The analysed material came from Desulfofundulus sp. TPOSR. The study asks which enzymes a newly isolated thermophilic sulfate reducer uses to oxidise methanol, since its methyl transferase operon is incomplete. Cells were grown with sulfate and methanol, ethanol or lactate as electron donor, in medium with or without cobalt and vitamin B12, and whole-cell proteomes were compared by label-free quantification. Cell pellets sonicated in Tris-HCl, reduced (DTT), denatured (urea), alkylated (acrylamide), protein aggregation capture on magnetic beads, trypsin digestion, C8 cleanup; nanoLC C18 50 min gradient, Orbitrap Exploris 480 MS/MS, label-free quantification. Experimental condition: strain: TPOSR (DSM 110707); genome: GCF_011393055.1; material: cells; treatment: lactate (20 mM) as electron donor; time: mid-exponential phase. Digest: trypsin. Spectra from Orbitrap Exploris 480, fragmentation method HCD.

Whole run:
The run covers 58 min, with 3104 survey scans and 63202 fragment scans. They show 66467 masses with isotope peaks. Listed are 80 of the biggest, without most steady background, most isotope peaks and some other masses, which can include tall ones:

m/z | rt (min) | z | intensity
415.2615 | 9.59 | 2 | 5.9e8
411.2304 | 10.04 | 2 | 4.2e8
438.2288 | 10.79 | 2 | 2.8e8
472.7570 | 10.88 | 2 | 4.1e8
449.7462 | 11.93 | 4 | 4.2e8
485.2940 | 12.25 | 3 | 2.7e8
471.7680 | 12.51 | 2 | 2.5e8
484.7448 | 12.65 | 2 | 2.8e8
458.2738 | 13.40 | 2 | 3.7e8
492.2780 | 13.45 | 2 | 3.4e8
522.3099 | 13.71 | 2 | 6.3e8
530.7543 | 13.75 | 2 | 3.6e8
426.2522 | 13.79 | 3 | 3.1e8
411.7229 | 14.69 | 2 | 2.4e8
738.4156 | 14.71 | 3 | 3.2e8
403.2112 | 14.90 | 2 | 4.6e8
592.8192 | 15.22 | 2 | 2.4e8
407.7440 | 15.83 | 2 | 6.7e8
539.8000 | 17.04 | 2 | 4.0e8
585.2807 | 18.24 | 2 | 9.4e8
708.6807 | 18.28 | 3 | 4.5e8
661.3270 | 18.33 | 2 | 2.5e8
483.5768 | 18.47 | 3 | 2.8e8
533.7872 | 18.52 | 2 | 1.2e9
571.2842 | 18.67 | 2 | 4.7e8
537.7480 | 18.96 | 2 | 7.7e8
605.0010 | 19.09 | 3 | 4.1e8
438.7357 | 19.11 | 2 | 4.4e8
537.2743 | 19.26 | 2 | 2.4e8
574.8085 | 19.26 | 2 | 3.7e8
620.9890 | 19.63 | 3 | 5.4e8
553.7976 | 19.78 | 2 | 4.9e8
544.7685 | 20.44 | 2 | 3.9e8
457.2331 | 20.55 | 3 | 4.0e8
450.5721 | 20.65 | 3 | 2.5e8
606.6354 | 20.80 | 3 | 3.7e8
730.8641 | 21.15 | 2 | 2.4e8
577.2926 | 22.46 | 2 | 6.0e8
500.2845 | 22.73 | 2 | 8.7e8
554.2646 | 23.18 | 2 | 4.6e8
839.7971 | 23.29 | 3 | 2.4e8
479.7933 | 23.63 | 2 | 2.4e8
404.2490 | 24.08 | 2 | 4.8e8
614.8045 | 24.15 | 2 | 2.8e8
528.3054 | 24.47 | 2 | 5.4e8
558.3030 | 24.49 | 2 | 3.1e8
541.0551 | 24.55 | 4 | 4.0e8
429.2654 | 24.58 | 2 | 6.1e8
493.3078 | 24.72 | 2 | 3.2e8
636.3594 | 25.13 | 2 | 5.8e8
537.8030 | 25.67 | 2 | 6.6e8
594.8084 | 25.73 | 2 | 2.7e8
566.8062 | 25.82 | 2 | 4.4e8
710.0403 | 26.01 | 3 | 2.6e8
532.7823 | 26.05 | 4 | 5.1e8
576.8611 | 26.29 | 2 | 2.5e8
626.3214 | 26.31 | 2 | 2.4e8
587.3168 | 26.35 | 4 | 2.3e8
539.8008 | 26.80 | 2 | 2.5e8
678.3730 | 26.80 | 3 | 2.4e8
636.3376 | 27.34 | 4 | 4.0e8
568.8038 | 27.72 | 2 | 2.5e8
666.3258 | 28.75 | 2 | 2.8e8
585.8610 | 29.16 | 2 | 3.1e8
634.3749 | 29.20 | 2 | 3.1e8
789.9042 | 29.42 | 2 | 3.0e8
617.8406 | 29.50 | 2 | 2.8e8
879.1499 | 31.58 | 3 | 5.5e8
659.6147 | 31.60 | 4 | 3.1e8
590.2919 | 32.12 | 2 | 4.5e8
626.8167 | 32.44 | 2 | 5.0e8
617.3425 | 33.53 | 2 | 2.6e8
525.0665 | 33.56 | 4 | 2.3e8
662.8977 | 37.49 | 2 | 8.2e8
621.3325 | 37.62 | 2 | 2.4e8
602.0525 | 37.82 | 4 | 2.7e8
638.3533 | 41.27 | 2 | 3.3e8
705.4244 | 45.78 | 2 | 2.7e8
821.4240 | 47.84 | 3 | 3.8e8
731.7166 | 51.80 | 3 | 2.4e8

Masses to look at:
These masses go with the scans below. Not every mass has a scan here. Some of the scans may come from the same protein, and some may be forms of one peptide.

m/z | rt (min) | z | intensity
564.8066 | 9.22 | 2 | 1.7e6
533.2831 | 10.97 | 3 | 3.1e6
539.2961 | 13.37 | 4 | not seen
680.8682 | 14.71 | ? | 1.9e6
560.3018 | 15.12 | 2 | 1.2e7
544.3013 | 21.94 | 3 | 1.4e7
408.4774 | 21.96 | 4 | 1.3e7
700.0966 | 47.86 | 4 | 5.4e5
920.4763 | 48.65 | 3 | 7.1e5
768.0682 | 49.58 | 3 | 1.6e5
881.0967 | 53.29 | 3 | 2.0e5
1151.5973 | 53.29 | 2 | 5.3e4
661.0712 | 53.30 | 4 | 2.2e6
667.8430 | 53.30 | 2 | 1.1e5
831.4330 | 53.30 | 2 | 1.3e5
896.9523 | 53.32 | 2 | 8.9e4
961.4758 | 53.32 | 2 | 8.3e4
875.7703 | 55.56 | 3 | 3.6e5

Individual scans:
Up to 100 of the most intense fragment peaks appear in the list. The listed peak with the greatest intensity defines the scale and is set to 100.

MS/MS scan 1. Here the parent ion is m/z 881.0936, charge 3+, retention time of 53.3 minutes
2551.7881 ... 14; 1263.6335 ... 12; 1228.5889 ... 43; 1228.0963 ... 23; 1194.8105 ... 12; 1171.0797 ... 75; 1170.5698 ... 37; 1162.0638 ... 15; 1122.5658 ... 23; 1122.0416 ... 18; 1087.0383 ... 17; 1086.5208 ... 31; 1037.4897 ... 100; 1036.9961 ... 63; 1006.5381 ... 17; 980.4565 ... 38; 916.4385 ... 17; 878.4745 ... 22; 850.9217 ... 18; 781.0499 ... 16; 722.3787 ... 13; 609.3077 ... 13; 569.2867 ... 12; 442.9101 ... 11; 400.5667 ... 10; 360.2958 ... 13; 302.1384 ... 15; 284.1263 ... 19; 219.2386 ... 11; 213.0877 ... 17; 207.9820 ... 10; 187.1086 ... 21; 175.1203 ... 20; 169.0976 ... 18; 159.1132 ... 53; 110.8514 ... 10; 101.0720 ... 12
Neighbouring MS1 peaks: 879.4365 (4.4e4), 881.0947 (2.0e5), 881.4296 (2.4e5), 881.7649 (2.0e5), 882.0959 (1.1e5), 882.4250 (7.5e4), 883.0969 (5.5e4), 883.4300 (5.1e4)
Top hit: SVDPAVLEMIDVAQEQGVITAFDR with a calcium ion in place of two protons (+37.947 Da) (unlocalised) [very likely]
Assignments:
- y18^2+ M+1, 1037.4897
- y21^2+ M+1, 1171.0797
- y18^2+, 1036.9961
- a2, 159.1132
- y22^2+ M+1, 1228.5889
- y17^2+, 980.4565
- y21^2+, 1170.5698
- y19^2+, 1086.5208
- y22^2+, 1228.0963
- y8, 878.4745
- b2, 187.1086
- y1, 175.1203
- b3-H2O, 284.1263
- b2-H2O, 169.0976
- y20^2+, 1122.0416
- int(DP), 213.0877
- y9, 1006.5381
- y21-NH3^2+, 1162.0638
- b3, 302.1384
- y6, 722.3787
- y5, 609.3077
- imm Q, 101.0720
- b6, 569.2867
- y11, 1263.6335

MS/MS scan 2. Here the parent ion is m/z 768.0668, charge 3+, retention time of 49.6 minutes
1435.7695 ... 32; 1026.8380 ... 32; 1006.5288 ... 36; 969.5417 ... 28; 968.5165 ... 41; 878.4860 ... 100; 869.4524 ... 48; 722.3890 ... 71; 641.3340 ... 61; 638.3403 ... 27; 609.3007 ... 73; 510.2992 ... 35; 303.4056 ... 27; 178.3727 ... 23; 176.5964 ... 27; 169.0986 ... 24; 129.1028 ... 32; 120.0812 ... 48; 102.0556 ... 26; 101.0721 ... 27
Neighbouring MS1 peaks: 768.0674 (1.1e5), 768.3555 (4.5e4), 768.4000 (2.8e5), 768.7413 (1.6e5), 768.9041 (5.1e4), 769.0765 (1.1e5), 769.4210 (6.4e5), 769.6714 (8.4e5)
Relative to scan 1, the neutral mass is about 339.08 Da lighter. Shared peaks include scan 1's y5, y6, y8 and y9.
Top hit: PAVLEMIDVAQEQGVITAFDR [very likely]
Assignments:
- y8, 878.4860
- y5, 609.3007
- y6, 722.3890
- b6, 641.3340
- imm F, 120.0812
- b8, 869.4524
- b9, 968.5165
- y9, 1006.5288
- b5, 510.2992
- imm Q, 101.0721
- imm E, 102.0556
- b2, 169.0986

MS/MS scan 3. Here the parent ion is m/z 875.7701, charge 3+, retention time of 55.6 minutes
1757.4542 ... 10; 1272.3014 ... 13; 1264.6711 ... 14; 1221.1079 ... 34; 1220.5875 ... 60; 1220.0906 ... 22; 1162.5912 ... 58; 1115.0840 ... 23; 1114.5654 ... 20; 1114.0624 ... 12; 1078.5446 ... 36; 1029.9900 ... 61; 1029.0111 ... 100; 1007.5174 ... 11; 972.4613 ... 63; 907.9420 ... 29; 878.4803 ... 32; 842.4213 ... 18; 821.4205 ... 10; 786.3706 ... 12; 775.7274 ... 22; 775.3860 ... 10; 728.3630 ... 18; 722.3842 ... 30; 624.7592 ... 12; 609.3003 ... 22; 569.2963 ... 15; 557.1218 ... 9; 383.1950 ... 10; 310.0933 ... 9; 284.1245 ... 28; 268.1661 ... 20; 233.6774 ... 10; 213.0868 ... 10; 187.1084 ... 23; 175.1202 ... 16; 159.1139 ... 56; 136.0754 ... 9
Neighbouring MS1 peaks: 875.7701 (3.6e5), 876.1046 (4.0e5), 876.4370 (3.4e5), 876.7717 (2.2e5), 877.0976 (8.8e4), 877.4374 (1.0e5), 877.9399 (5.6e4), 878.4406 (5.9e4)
Against scan 1, the neutral mass is about 15.97 Da lighter. Recurring here: scan 1's b2, b6, y1, y5, y6 and y8. Shifted by that mass, divided by the ion's charge: scan 1's y17^2+ to 972.4613, y18^2+ to 1029.0111, y19^2+ to 1078.5446, y20^2+ to 1114.0624, y21^2+ to 1162.5912.
Top hit: SVDPAVLEMIDVAQEQGVITAFDR plus a sodium ion in place of a proton (+21.982 Da), site not determined [very likely]
Assignments:
- y18^2+, 1029.0111
- y17^2+, 972.4613
- y22^2+ M+1, 1220.5875
- y21^2+, 1162.5912
- a2, 159.1139
- y19^2+, 1078.5446
- y8, 878.4803
- y6, 722.3842
- y16^2+, 907.9420
- b3-H2O, 284.1245
- b2, 187.1084
- y22^2+, 1220.0906
- y5, 609.3003
- y20^2+ M+1, 1114.5654
- int(PAV), 268.1661
- y15^2+, 842.4213
- y13^2+, 728.3630
- y1, 175.1202
- b6, 569.2963
- y20^2+, 1114.0624
- int(DP), 213.0868
- int(VDPA), 383.1950

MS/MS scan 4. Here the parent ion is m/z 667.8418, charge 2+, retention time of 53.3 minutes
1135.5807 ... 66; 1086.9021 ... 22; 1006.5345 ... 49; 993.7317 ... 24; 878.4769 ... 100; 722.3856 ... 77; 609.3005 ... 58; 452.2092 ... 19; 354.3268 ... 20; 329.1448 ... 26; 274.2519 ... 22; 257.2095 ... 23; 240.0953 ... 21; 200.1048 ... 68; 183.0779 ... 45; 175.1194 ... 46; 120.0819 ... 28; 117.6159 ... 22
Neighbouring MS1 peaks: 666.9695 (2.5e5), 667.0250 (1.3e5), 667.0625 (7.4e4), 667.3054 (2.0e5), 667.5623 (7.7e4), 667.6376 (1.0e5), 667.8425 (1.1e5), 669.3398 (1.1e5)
Against scan 2, the neutral mass is about 967.51 Da lighter. The peaks in common include scan 2's y5, y6, y8 and y9.
Top hit: AQEQGVITAFDR [near certain]
Assignments:
- y8, 878.4769
- y6, 722.3856
- b2, 200.1048
- y10, 1135.5807
- y5, 609.3005
- y9, 1006.5345
- y1, 175.1194
- b2-NH3, 183.0779
- imm F, 120.0819
- b3, 329.1448

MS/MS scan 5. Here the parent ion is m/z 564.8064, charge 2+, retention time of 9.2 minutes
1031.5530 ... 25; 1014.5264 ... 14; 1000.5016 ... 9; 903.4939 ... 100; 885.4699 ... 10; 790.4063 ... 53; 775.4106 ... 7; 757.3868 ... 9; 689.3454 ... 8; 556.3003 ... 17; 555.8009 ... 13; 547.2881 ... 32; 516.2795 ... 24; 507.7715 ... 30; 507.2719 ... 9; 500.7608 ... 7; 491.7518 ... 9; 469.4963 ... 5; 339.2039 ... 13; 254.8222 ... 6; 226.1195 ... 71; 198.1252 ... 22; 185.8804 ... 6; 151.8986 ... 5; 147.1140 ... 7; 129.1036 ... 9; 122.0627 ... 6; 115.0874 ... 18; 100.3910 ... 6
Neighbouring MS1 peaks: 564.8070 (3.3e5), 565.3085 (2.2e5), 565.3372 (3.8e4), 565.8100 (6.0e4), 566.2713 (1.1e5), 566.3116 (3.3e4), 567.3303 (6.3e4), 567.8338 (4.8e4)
Top hit: PQLTSRPSDK [near certain]
Assignments:
- y8, 903.4939
- b2, 226.1195
- y7, 790.4063
- y9-NH3^2+, 507.7715
- y9, 1031.5530
- y9^2+, 516.2795
- a2, 198.1252
- prec-H2O^2+ M+1, 556.3003
- y9-NH3, 1014.5264
- b3, 339.2039
- prec-H2O^2+, 555.8009
- y9-H2O^2+, 507.2719
- y1-H2O, 129.1036
- b9^2+, 491.7518
- y1, 147.1140

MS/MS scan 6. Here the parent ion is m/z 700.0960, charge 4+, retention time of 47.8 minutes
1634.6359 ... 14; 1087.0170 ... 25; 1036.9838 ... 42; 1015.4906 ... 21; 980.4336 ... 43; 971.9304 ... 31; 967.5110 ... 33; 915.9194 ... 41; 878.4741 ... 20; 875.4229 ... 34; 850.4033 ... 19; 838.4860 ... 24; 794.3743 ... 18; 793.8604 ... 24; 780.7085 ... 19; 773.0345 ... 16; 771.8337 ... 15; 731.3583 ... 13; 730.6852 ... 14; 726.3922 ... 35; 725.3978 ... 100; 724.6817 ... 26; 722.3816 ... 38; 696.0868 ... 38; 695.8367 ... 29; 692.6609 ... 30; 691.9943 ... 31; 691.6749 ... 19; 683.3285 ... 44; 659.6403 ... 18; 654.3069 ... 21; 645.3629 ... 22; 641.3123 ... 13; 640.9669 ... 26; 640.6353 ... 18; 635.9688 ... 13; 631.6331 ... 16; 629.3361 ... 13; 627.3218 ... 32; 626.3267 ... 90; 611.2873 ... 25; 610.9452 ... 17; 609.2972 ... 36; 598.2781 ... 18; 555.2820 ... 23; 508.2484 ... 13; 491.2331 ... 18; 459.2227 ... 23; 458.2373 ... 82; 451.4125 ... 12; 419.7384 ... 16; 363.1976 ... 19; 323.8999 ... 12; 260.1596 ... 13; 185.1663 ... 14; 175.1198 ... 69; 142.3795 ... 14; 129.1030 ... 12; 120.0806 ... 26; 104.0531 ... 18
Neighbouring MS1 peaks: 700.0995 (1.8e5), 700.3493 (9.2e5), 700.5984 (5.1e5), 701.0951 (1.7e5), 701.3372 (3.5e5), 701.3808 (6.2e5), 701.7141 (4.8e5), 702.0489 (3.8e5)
Compared with scan 1, this peptide measures about 156.10 Da heavier. The peaks in common include scan 1's y1, y5, y6, y8 and y18^2+. Moved by the same mass: that scan's b3 to 458.2373 (b4 here), b6 to 725.3978 (b7 here).
Top hit: RSVDPAVLEMIDVAQEQGVITAFDR and a calcium ion in place of two protons (+37.947 Da), position not fixed by the fragments [very likely]
Assignments:
- b7, 725.3978
- b6, 626.3267
- b4, 458.2373
- y1, 175.1198
- y17^2+, 980.4336
- y18^2+, 1036.9838
- y16^2+, 915.9194
- y6, 722.3816
- prec-NH3^4+ M+1, 696.0868
- y5, 609.2972
- b9, 967.5110
- y17-NH3^2+, 971.9304
- prec-NH3^4+, 695.8367
- imm F, 120.0806
- y14^2+, 793.8604
- b8, 838.4860
- b5, 555.2820
- y8, 878.4741
- b7^2+, 363.1976
- y15^2+, 850.4033
- imm M, 104.0531
- y4-NH3, 491.2331
- b8^2+, 419.7384
- y4, 508.2484

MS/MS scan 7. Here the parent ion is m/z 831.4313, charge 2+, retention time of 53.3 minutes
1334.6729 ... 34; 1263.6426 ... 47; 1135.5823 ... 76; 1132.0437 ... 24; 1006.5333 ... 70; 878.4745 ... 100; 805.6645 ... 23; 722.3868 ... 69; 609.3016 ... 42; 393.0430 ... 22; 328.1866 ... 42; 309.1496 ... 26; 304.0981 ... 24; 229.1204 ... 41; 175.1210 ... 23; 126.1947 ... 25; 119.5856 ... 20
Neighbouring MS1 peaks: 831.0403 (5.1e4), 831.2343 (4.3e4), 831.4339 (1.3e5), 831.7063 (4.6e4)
Compared with scan 4, the neutral mass is about 327.18 Da heavier. The two peak together, so the shorter may have broken off the longer in the ion source. Shared peaks include scan 4's y1, y5, y6, y8, y9 and y10.
Top hit: IDVAQEQGVITAFDR [near certain]
Assignments:
- y8, 878.4745
- y10, 1135.5823
- y9, 1006.5333
- y6, 722.3868
- y11, 1263.6426
- b3, 328.1866
- y5, 609.3016
- b2, 229.1204
- y12, 1334.6729
- y1, 175.1210

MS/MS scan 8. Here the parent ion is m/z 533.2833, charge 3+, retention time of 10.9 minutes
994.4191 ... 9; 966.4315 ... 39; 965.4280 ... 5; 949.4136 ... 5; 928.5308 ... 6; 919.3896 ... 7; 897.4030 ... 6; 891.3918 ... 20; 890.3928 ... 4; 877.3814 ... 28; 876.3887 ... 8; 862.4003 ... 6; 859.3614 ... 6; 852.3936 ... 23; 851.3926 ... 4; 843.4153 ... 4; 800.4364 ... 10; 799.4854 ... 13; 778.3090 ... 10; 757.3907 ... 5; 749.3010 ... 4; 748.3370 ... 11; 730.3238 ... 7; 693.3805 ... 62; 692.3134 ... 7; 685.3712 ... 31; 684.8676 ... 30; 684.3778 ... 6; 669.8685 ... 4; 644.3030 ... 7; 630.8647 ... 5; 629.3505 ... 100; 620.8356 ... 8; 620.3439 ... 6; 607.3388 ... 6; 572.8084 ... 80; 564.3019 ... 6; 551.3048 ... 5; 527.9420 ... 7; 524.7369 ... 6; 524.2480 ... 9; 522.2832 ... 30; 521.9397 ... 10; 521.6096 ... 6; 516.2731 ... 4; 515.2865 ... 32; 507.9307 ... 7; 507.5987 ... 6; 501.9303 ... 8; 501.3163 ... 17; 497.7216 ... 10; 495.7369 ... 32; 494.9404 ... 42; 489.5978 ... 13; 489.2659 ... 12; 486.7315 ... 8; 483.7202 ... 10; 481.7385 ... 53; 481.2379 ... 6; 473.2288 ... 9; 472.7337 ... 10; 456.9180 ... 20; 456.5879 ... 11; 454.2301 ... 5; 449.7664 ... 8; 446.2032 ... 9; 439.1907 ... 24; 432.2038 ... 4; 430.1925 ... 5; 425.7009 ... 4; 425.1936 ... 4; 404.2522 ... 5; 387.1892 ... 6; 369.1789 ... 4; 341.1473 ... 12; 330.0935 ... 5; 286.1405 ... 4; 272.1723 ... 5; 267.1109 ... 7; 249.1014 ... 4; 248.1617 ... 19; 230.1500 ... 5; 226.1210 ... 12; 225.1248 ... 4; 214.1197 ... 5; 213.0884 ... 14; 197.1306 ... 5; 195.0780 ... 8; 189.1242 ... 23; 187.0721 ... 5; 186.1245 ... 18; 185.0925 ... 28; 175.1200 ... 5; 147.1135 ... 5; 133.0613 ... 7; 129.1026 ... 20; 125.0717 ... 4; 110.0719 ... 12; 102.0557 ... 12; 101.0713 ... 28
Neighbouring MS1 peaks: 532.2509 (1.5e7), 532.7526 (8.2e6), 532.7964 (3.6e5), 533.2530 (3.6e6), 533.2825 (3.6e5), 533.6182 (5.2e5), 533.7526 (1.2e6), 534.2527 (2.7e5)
Top hit: DPQLTSRPSDKTPR [near certain]
Assignments:
- y11^2+, 629.3505
- y10^2+, 572.8084
- y12^2+, 693.3805
- y13^3+, 494.9404
- y6-H2O, 685.3712
- y12-NH3^2+, 684.8676
- y9^2+, 522.2832
- imm Q, 101.0713
- a2, 185.0925
- y4, 501.3163
- b2, 213.0884
- b3, 341.1473
- y7, 800.4364
- y11-NH3^2+, 620.8356
- b2-H2O, 195.0780
- y10-NH3^2+, 564.3019
- y11-H2O^2+, 620.3439
- y12-H2O^2+, 684.3778
- y1, 175.1200
- b4, 454.2301
- y2, 272.1723

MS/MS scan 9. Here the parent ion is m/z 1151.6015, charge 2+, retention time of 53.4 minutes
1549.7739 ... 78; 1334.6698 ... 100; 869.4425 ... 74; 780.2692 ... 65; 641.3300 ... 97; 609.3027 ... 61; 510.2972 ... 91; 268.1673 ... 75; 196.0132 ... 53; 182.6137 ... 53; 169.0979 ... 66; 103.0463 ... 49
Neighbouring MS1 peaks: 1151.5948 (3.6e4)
Same neutral mass as scan 2, at another charge, but 4 min later. Shared peaks include that scan's b2, b5, b6, b8 and y5.
Top hit: PAVLEMIDVAQEQGVITAFDR [very likely]
Assignments:
- y12, 1334.6698
- b6, 641.3300
- b5, 510.2972
- b3, 268.1673
- b8, 869.4425
- b2, 169.0979
- y5, 609.3027

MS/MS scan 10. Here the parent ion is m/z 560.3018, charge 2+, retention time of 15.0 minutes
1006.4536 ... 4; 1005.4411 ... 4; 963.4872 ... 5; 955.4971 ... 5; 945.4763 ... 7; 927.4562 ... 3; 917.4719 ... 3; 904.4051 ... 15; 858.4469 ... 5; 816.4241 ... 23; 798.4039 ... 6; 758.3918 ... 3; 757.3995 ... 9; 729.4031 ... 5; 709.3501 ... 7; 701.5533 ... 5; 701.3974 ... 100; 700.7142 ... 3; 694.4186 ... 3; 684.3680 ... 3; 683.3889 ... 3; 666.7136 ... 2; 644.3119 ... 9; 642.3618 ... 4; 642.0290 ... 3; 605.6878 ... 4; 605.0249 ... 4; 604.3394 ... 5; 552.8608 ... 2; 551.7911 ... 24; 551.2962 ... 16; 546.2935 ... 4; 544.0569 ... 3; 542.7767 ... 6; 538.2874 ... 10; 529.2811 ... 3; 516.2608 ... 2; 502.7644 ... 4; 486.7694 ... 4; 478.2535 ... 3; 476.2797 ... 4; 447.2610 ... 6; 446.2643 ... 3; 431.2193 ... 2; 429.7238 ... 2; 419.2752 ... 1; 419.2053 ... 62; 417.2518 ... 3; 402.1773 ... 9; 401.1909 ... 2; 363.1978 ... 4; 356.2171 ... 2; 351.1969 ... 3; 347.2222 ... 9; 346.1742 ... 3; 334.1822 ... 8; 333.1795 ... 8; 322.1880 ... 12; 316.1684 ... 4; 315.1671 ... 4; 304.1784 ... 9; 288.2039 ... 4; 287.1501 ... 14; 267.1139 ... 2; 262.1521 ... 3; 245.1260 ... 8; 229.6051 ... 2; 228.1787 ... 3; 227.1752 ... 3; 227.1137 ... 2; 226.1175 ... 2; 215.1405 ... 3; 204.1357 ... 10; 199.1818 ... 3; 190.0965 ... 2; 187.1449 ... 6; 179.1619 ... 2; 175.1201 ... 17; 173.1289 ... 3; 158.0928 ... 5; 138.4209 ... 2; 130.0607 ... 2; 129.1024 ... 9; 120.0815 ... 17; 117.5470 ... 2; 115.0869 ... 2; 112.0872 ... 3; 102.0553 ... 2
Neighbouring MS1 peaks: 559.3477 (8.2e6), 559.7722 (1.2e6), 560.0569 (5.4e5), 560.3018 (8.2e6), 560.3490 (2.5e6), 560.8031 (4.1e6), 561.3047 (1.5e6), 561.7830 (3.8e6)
Top hit: FRDPQLTSR [near certain]
Assignments:
- y6, 701.3974
- b3, 419.2053
- prec-NH3^2+, 551.7911
- y7, 816.4241
- y1, 175.1201
- imm F, 120.0815
- prec-H2O^2+, 551.2962
- b2-NH3, 287.1501
- b6, 757.3995
- b5, 644.3119
- b3-NH3, 402.1773
- b2, 304.1784
- y2-NH3, 245.1260
- b8, 945.4763
- int(LT-CO), 187.1449
- y7-H2O, 798.4039
- a6, 729.4031
- b7, 858.4469
- y8-NH3, 955.4971
- y1-NH3, 158.0928
- y5, 604.3394
- y4, 476.2797
- y3, 363.1978
- y8^2+, 486.7694
- y8-NH3^2+, 478.2535
- imm R-NH3, 112.0872
- y6-H2O, 683.3889
- y3-NH3, 346.1742
- y2, 262.1521
- int(LT), 215.1405
- y6-NH3, 684.3680
- b8-H2O, 927.4562
- y6^2+, 351.1969
- b7^2+, 429.7238
- b4, 516.2608
- int(PQ), 226.1175
- b3-H2O, 401.1909

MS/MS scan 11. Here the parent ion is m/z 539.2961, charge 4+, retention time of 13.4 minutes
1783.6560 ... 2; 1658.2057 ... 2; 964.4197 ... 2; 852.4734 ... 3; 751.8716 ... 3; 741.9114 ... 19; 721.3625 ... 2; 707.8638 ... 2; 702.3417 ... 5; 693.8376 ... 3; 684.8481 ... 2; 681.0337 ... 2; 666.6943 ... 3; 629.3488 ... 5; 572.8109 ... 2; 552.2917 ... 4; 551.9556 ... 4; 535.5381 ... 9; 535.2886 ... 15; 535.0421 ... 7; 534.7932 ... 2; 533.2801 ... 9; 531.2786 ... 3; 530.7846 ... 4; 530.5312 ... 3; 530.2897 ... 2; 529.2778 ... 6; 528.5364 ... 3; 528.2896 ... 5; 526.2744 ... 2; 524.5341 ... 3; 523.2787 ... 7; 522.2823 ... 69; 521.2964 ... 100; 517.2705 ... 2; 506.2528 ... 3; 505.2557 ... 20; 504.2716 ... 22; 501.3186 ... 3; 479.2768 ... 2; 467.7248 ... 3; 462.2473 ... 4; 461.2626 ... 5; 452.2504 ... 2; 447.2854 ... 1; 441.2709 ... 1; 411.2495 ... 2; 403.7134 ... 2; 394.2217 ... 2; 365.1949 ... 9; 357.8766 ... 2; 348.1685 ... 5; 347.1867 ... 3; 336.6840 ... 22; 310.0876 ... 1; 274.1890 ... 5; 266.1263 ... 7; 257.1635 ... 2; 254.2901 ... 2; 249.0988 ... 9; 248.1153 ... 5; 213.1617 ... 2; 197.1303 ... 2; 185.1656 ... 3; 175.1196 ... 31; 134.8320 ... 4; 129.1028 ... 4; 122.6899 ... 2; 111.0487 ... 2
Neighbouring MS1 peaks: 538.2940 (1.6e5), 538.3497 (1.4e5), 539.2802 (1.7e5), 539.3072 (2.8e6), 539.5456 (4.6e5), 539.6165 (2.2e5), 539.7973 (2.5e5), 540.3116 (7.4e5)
Against scan 8, the neutral mass is about 556.33 Da heavier. Recurring here: scan 8's y1, y4, y9^2+, y10^2+ and y11^2+.
Top hit: PRFRDPQLTSRPSDKTPR [very likely]
Assignments:
- y9^2+, 522.2823
- y1, 175.1196
- b5^2+, 336.6840
- y13^2+, 741.9114
- prec-NH3^4+ M+1, 535.2886
- prec-NH3^4+ M+2, 535.5381
- y14^3+, 533.2801
- prec-NH3^4+, 535.0421
- y11^2+, 629.3488
- b14^3+ M+1, 552.2917
- b14^3+, 551.9556
- y4, 501.3186
- y10^2+, 572.8109
- b11^3+, 452.2504
- prec-H2O^4+, 534.7932

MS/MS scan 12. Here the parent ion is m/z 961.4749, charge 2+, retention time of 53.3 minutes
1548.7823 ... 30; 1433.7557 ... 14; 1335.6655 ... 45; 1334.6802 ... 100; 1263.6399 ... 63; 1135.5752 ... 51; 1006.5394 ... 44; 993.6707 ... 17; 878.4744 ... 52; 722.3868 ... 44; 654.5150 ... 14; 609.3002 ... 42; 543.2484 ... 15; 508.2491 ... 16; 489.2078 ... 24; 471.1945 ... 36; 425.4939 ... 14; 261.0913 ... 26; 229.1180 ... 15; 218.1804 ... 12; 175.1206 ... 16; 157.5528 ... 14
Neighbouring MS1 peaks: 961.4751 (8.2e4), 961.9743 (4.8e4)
Relative to scan 7, the neutral mass is about 260.09 Da heavier. The two peak together, so the shorter may have broken off the longer in the ion source. The peaks in common include scan 7's y1, y5, y6, y8, y9, y10, y11 and y12. Moved by the same mass: that scan's b2 to 489.2078 (b4 here).
Top hit: EMIDVAQEQGVITAFDR [near certain]
Assignments:
- y12, 1334.6802
- y11, 1263.6399
- y8, 878.4744
- y10, 1135.5752
- y9, 1006.5394
- y6, 722.3868
- y5, 609.3002
- b4-H2O, 471.1945
- y14, 1548.7823
- b2, 261.0913
- b4, 489.2078
- y1, 175.1206
- y4, 508.2491
- int(ID), 229.1180
- y13, 1433.7557

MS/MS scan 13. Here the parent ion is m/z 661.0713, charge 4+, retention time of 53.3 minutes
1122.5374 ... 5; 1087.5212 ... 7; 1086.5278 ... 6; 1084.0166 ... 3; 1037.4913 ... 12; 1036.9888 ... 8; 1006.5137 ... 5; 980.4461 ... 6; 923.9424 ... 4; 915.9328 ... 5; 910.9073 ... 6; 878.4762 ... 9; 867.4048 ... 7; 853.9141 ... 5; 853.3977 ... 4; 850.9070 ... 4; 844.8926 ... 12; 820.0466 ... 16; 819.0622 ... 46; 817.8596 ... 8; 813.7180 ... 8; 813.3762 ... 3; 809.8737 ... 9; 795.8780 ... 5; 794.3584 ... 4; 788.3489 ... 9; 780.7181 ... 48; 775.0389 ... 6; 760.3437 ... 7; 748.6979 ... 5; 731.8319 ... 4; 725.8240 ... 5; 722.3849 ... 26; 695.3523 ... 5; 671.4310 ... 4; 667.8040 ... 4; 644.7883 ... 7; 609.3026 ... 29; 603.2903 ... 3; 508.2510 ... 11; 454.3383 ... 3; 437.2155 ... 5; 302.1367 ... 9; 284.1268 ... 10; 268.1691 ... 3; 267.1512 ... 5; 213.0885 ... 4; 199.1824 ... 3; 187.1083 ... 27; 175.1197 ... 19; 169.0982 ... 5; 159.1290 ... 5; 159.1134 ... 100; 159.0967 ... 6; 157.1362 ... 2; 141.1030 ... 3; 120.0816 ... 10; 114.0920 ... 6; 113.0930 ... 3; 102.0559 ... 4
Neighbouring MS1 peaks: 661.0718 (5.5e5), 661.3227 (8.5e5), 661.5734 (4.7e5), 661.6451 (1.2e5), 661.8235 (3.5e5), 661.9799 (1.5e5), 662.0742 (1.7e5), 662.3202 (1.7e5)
Same neutral mass as scan 1, at another charge and at about the same time. A modification may sit on another residue here, which would move the fragments between the two sites. Recurring here: that scan's b3, y1, y5, y6, y8, y17^2+, y18^2+ and y19^2+.
Top hit: SVDPAVLEMIDVAQEQGVITAFDR with a calcium ion in place of two protons (+37.947 Da) (unlocalised) [very likely]
Assignments:
- a2, 159.1134
- y5, 609.3026
- b2, 187.1083
- y6, 722.3849
- y1, 175.1197
- y18^2+ M+1, 1037.4913
- y4, 508.2510
- imm F, 120.0816
- b3-H2O, 284.1268
- b3, 302.1367
- y8, 878.4762
- y18^2+, 1036.9888
- y17^2+, 980.4461
- y19^2+, 1086.5278
- b2-H2O, 169.0982
- y3, 437.2155
- y16^2+, 915.9328
- imm E, 102.0559
- int(DP), 213.0885

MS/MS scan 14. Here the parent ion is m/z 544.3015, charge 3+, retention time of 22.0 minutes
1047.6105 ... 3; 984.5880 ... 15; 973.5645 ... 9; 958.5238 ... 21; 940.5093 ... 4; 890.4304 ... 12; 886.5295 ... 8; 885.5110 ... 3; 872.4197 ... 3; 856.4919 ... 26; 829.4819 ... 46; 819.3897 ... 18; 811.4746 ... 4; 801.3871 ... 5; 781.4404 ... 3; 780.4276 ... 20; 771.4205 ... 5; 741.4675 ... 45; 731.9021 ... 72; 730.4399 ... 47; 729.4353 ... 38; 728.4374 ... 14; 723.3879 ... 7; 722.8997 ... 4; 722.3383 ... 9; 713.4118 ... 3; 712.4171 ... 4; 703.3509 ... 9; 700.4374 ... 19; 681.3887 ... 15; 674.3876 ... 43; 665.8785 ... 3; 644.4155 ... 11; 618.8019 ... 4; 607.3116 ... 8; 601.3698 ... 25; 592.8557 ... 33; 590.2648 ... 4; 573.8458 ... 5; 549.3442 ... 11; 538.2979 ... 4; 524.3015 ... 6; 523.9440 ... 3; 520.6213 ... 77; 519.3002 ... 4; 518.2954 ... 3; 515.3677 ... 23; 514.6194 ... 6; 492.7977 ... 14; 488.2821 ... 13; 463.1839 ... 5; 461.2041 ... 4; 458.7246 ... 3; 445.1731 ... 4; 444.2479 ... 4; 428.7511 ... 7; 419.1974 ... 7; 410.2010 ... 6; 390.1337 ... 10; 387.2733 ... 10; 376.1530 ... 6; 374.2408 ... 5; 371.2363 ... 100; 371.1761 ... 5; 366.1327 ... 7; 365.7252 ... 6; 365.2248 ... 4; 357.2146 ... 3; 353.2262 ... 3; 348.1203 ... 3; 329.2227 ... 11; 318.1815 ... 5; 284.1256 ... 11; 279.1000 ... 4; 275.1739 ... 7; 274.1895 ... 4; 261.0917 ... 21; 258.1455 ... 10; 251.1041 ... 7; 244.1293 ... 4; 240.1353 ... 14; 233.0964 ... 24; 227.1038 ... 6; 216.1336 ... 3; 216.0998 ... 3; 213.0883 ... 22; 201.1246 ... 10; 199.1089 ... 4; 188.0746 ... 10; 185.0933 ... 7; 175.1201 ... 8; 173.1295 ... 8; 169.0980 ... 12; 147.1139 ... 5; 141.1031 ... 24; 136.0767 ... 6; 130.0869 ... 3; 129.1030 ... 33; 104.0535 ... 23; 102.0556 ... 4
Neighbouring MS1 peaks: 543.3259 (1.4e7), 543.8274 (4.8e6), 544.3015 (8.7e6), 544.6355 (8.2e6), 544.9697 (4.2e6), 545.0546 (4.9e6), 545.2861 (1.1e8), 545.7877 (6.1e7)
Top hit: APDYSIKDPEKLVR [near certain]
Assignments:
- y6^2+, 371.2363
- y13^3+, 520.6213
- y12^2+, 731.9021
- y6, 741.4675
- y11^2+, 674.3876
- y10^2+, 592.8557
- y7, 856.4919
- a2, 141.1031
- y4, 515.3677
- int(PD), 213.0883
- y13^2+, 780.4276
- y8, 984.5880
- y8^2+, 492.7977
- b2, 169.0980
- b8, 890.4304
- y9^2+, 549.3442
- int(SIK), 329.2227
- y5, 644.4155
- b3, 284.1256
- y3, 387.2733
- y1, 175.1201
- int(YS), 251.1041
- int(PD-CO), 185.0933
- y12-NH3^2+, 723.3879
- int(DYS), 366.1327
- y7^2+, 428.7511
- int(PE), 227.1038
- imm Y, 136.0767
- int(PDY), 376.1530
- y13-H2O^2+, 771.4205
- int(PDYS), 463.1839
- y2, 274.1895
- int(SIKD), 444.2479
- int(DY), 279.1000
- prec-H2O^3+, 538.2979
- int(PE-CO), 199.1089
- int(KD), 244.1293
- y12-H2O^2+, 722.8997
- imm E, 102.0556
- b8-H2O, 872.4197
- int(DYS-H2O), 348.1203
- y11-NH3^2+, 665.8785
- int(KD-CO), 216.1336
Likely also present: ISGVPITVNGK (2+), giving y1 147.1139, b2 201.1246, b3 258.1455, y3 318.1815, b4 357.2146, y5 518.2954, y7 728.4374

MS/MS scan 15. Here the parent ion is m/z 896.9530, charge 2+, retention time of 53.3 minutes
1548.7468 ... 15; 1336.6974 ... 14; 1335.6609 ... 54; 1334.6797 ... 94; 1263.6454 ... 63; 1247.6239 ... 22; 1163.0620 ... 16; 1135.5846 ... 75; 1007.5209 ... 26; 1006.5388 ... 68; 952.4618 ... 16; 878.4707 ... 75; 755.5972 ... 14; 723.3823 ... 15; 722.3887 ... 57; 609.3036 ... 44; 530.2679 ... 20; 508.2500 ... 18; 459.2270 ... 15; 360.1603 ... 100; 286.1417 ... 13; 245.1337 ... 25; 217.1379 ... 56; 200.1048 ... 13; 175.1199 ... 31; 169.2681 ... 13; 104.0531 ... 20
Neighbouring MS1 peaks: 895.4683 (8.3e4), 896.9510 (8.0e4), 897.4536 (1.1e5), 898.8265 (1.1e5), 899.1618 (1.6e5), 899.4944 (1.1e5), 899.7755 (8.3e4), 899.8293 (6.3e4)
Relative to scan 12, the neutral mass is about 129.04 Da lighter. The two peak together, so the shorter may have broken off the longer in the ion source. Recurring here: that scan's y4, y5, y6, y8, y9, y10, y11 and y12. Moved by the same mass: scan 12's b4 to 360.1603 (b3 here).
Top hit: MIDVAQEQGVITAFDR [near certain]
Assignments:
- b3, 360.1603
- y12, 1334.6797
- y8, 878.4707
- y10, 1135.5846
- y9, 1006.5388
- y11, 1263.6454
- y6, 722.3887
- a2, 217.1379
- y5, 609.3036
- y1, 175.1199
- b2, 245.1337
- b5, 530.2679
- imm M, 104.0531
- y4, 508.2500
- b4, 459.2270
- int(AQ), 200.1048
- int(DVA), 286.1417

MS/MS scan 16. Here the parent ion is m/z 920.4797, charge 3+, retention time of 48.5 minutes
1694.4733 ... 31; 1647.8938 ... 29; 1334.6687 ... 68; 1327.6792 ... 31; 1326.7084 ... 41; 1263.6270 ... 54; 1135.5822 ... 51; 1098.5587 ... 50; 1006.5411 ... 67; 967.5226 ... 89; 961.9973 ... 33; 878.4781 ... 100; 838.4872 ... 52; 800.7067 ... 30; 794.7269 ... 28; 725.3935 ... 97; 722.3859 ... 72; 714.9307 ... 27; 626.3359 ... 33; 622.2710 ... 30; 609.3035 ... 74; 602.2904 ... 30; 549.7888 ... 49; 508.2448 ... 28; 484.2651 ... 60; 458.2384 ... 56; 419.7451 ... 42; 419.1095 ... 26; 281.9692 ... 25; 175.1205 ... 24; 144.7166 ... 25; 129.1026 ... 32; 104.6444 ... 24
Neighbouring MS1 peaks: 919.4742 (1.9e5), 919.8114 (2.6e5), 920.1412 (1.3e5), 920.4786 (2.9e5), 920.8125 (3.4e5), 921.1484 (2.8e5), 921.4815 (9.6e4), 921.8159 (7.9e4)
Against scan 6, the neutral mass is about 37.94 Da lighter. Shared peaks include that scan's b8, b8^2+, b9, y1, y4, y5, y6 and y8.
Top hit: RSVDPAVLEMIDVAQEQGVITAFDR [near certain]
Assignments:
- y8, 878.4781
- b7, 725.3935
- b9, 967.5226
- y5, 609.3035
- y6, 722.3859
- y12, 1334.6687
- y9, 1006.5411
- b9^2+, 484.2651
- b4, 458.2384
- y11, 1263.6270
- b8, 838.4872
- y10, 1135.5822
- b10, 1098.5587
- b10^2+, 549.7888
- b8^2+, 419.7451
- b6, 626.3359
- y4, 508.2448
- y1, 175.1205

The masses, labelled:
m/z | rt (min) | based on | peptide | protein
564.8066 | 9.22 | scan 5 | PQLTSRPSDK | Carbon monoxide dehydrogenase (A0A1M6DNC7)
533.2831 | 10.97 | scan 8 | DPQLTSRPSDKTPR | Carbon monoxide dehydrogenase (A0A1M6DNC7)
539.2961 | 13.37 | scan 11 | PRFRDPQLTSRPSDKTPR | Carbon monoxide dehydrogenase (A0A1M6DNC7)
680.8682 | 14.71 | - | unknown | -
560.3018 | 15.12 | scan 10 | FRDPQLTSR | Carbon monoxide dehydrogenase (A0A1M6DNC7)
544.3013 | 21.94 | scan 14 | APDYSIKDPEKLVR | Carbon monoxide dehydrogenase (A0A1M6DNC7)
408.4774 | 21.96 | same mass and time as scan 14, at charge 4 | APDYSIKDPEKLVR | Carbon monoxide dehydrogenase (A0A1M6DNC7)
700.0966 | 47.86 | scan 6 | RSVDPAVLEMIDVAQEQGVITAFDR + a calcium ion in place of two protons (+37.947 Da) (site open) | Carbon monoxide dehydrogenase (A0A1M6DNC7)
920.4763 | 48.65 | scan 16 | RSVDPAVLEMIDVAQEQGVITAFDR | Carbon monoxide dehydrogenase (A0A1M6DNC7)
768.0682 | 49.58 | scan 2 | PAVLEMIDVAQEQGVITAFDR | Carbon monoxide dehydrogenase (A0A1M6DNC7)
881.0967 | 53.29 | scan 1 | SVDPAVLEMIDVAQEQGVITAFDR with a calcium ion in place of two protons (+37.947 Da) (unlocalised) | Carbon monoxide dehydrogenase (A0A1M6DNC7)
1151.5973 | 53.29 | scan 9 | PAVLEMIDVAQEQGVITAFDR | Carbon monoxide dehydrogenase (A0A1M6DNC7)
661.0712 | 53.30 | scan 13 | SVDPAVLEMIDVAQEQGVITAFDR with a calcium ion in place of two protons (+37.947 Da) (unlocalised) | Carbon monoxide dehydrogenase (A0A1M6DNC7)
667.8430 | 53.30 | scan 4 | AQEQGVITAFDR | Carbon monoxide dehydrogenase (A0A1M6DNC7)
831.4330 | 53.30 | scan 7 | IDVAQEQGVITAFDR | Carbon monoxide dehydrogenase (A0A1M6DNC7)
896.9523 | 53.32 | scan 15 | MIDVAQEQGVITAFDR | Carbon monoxide dehydrogenase (A0A1M6DNC7)
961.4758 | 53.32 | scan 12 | EMIDVAQEQGVITAFDR | Carbon monoxide dehydrogenase (A0A1M6DNC7)
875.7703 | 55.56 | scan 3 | SVDPAVLEMIDVAQEQGVITAFDR, carrying a sodium ion in place of a proton (+21.982 Da) at an undetermined site | Carbon monoxide dehydrogenase (A0A1M6DNC7)

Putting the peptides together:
- Scans 1, 2, 3, 4, 5, 6, 7, 8, 9, 10, 11, 12, 13, 14, 15 and 16: 12 peptides of Carbon monoxide dehydrogenase (SAMN02745219_00981, A0A1M6DNC7, Desulfofundulus thermosubterraneus). These scans cover residues 2-19, 28-52 and 133-146 of its 673 residues.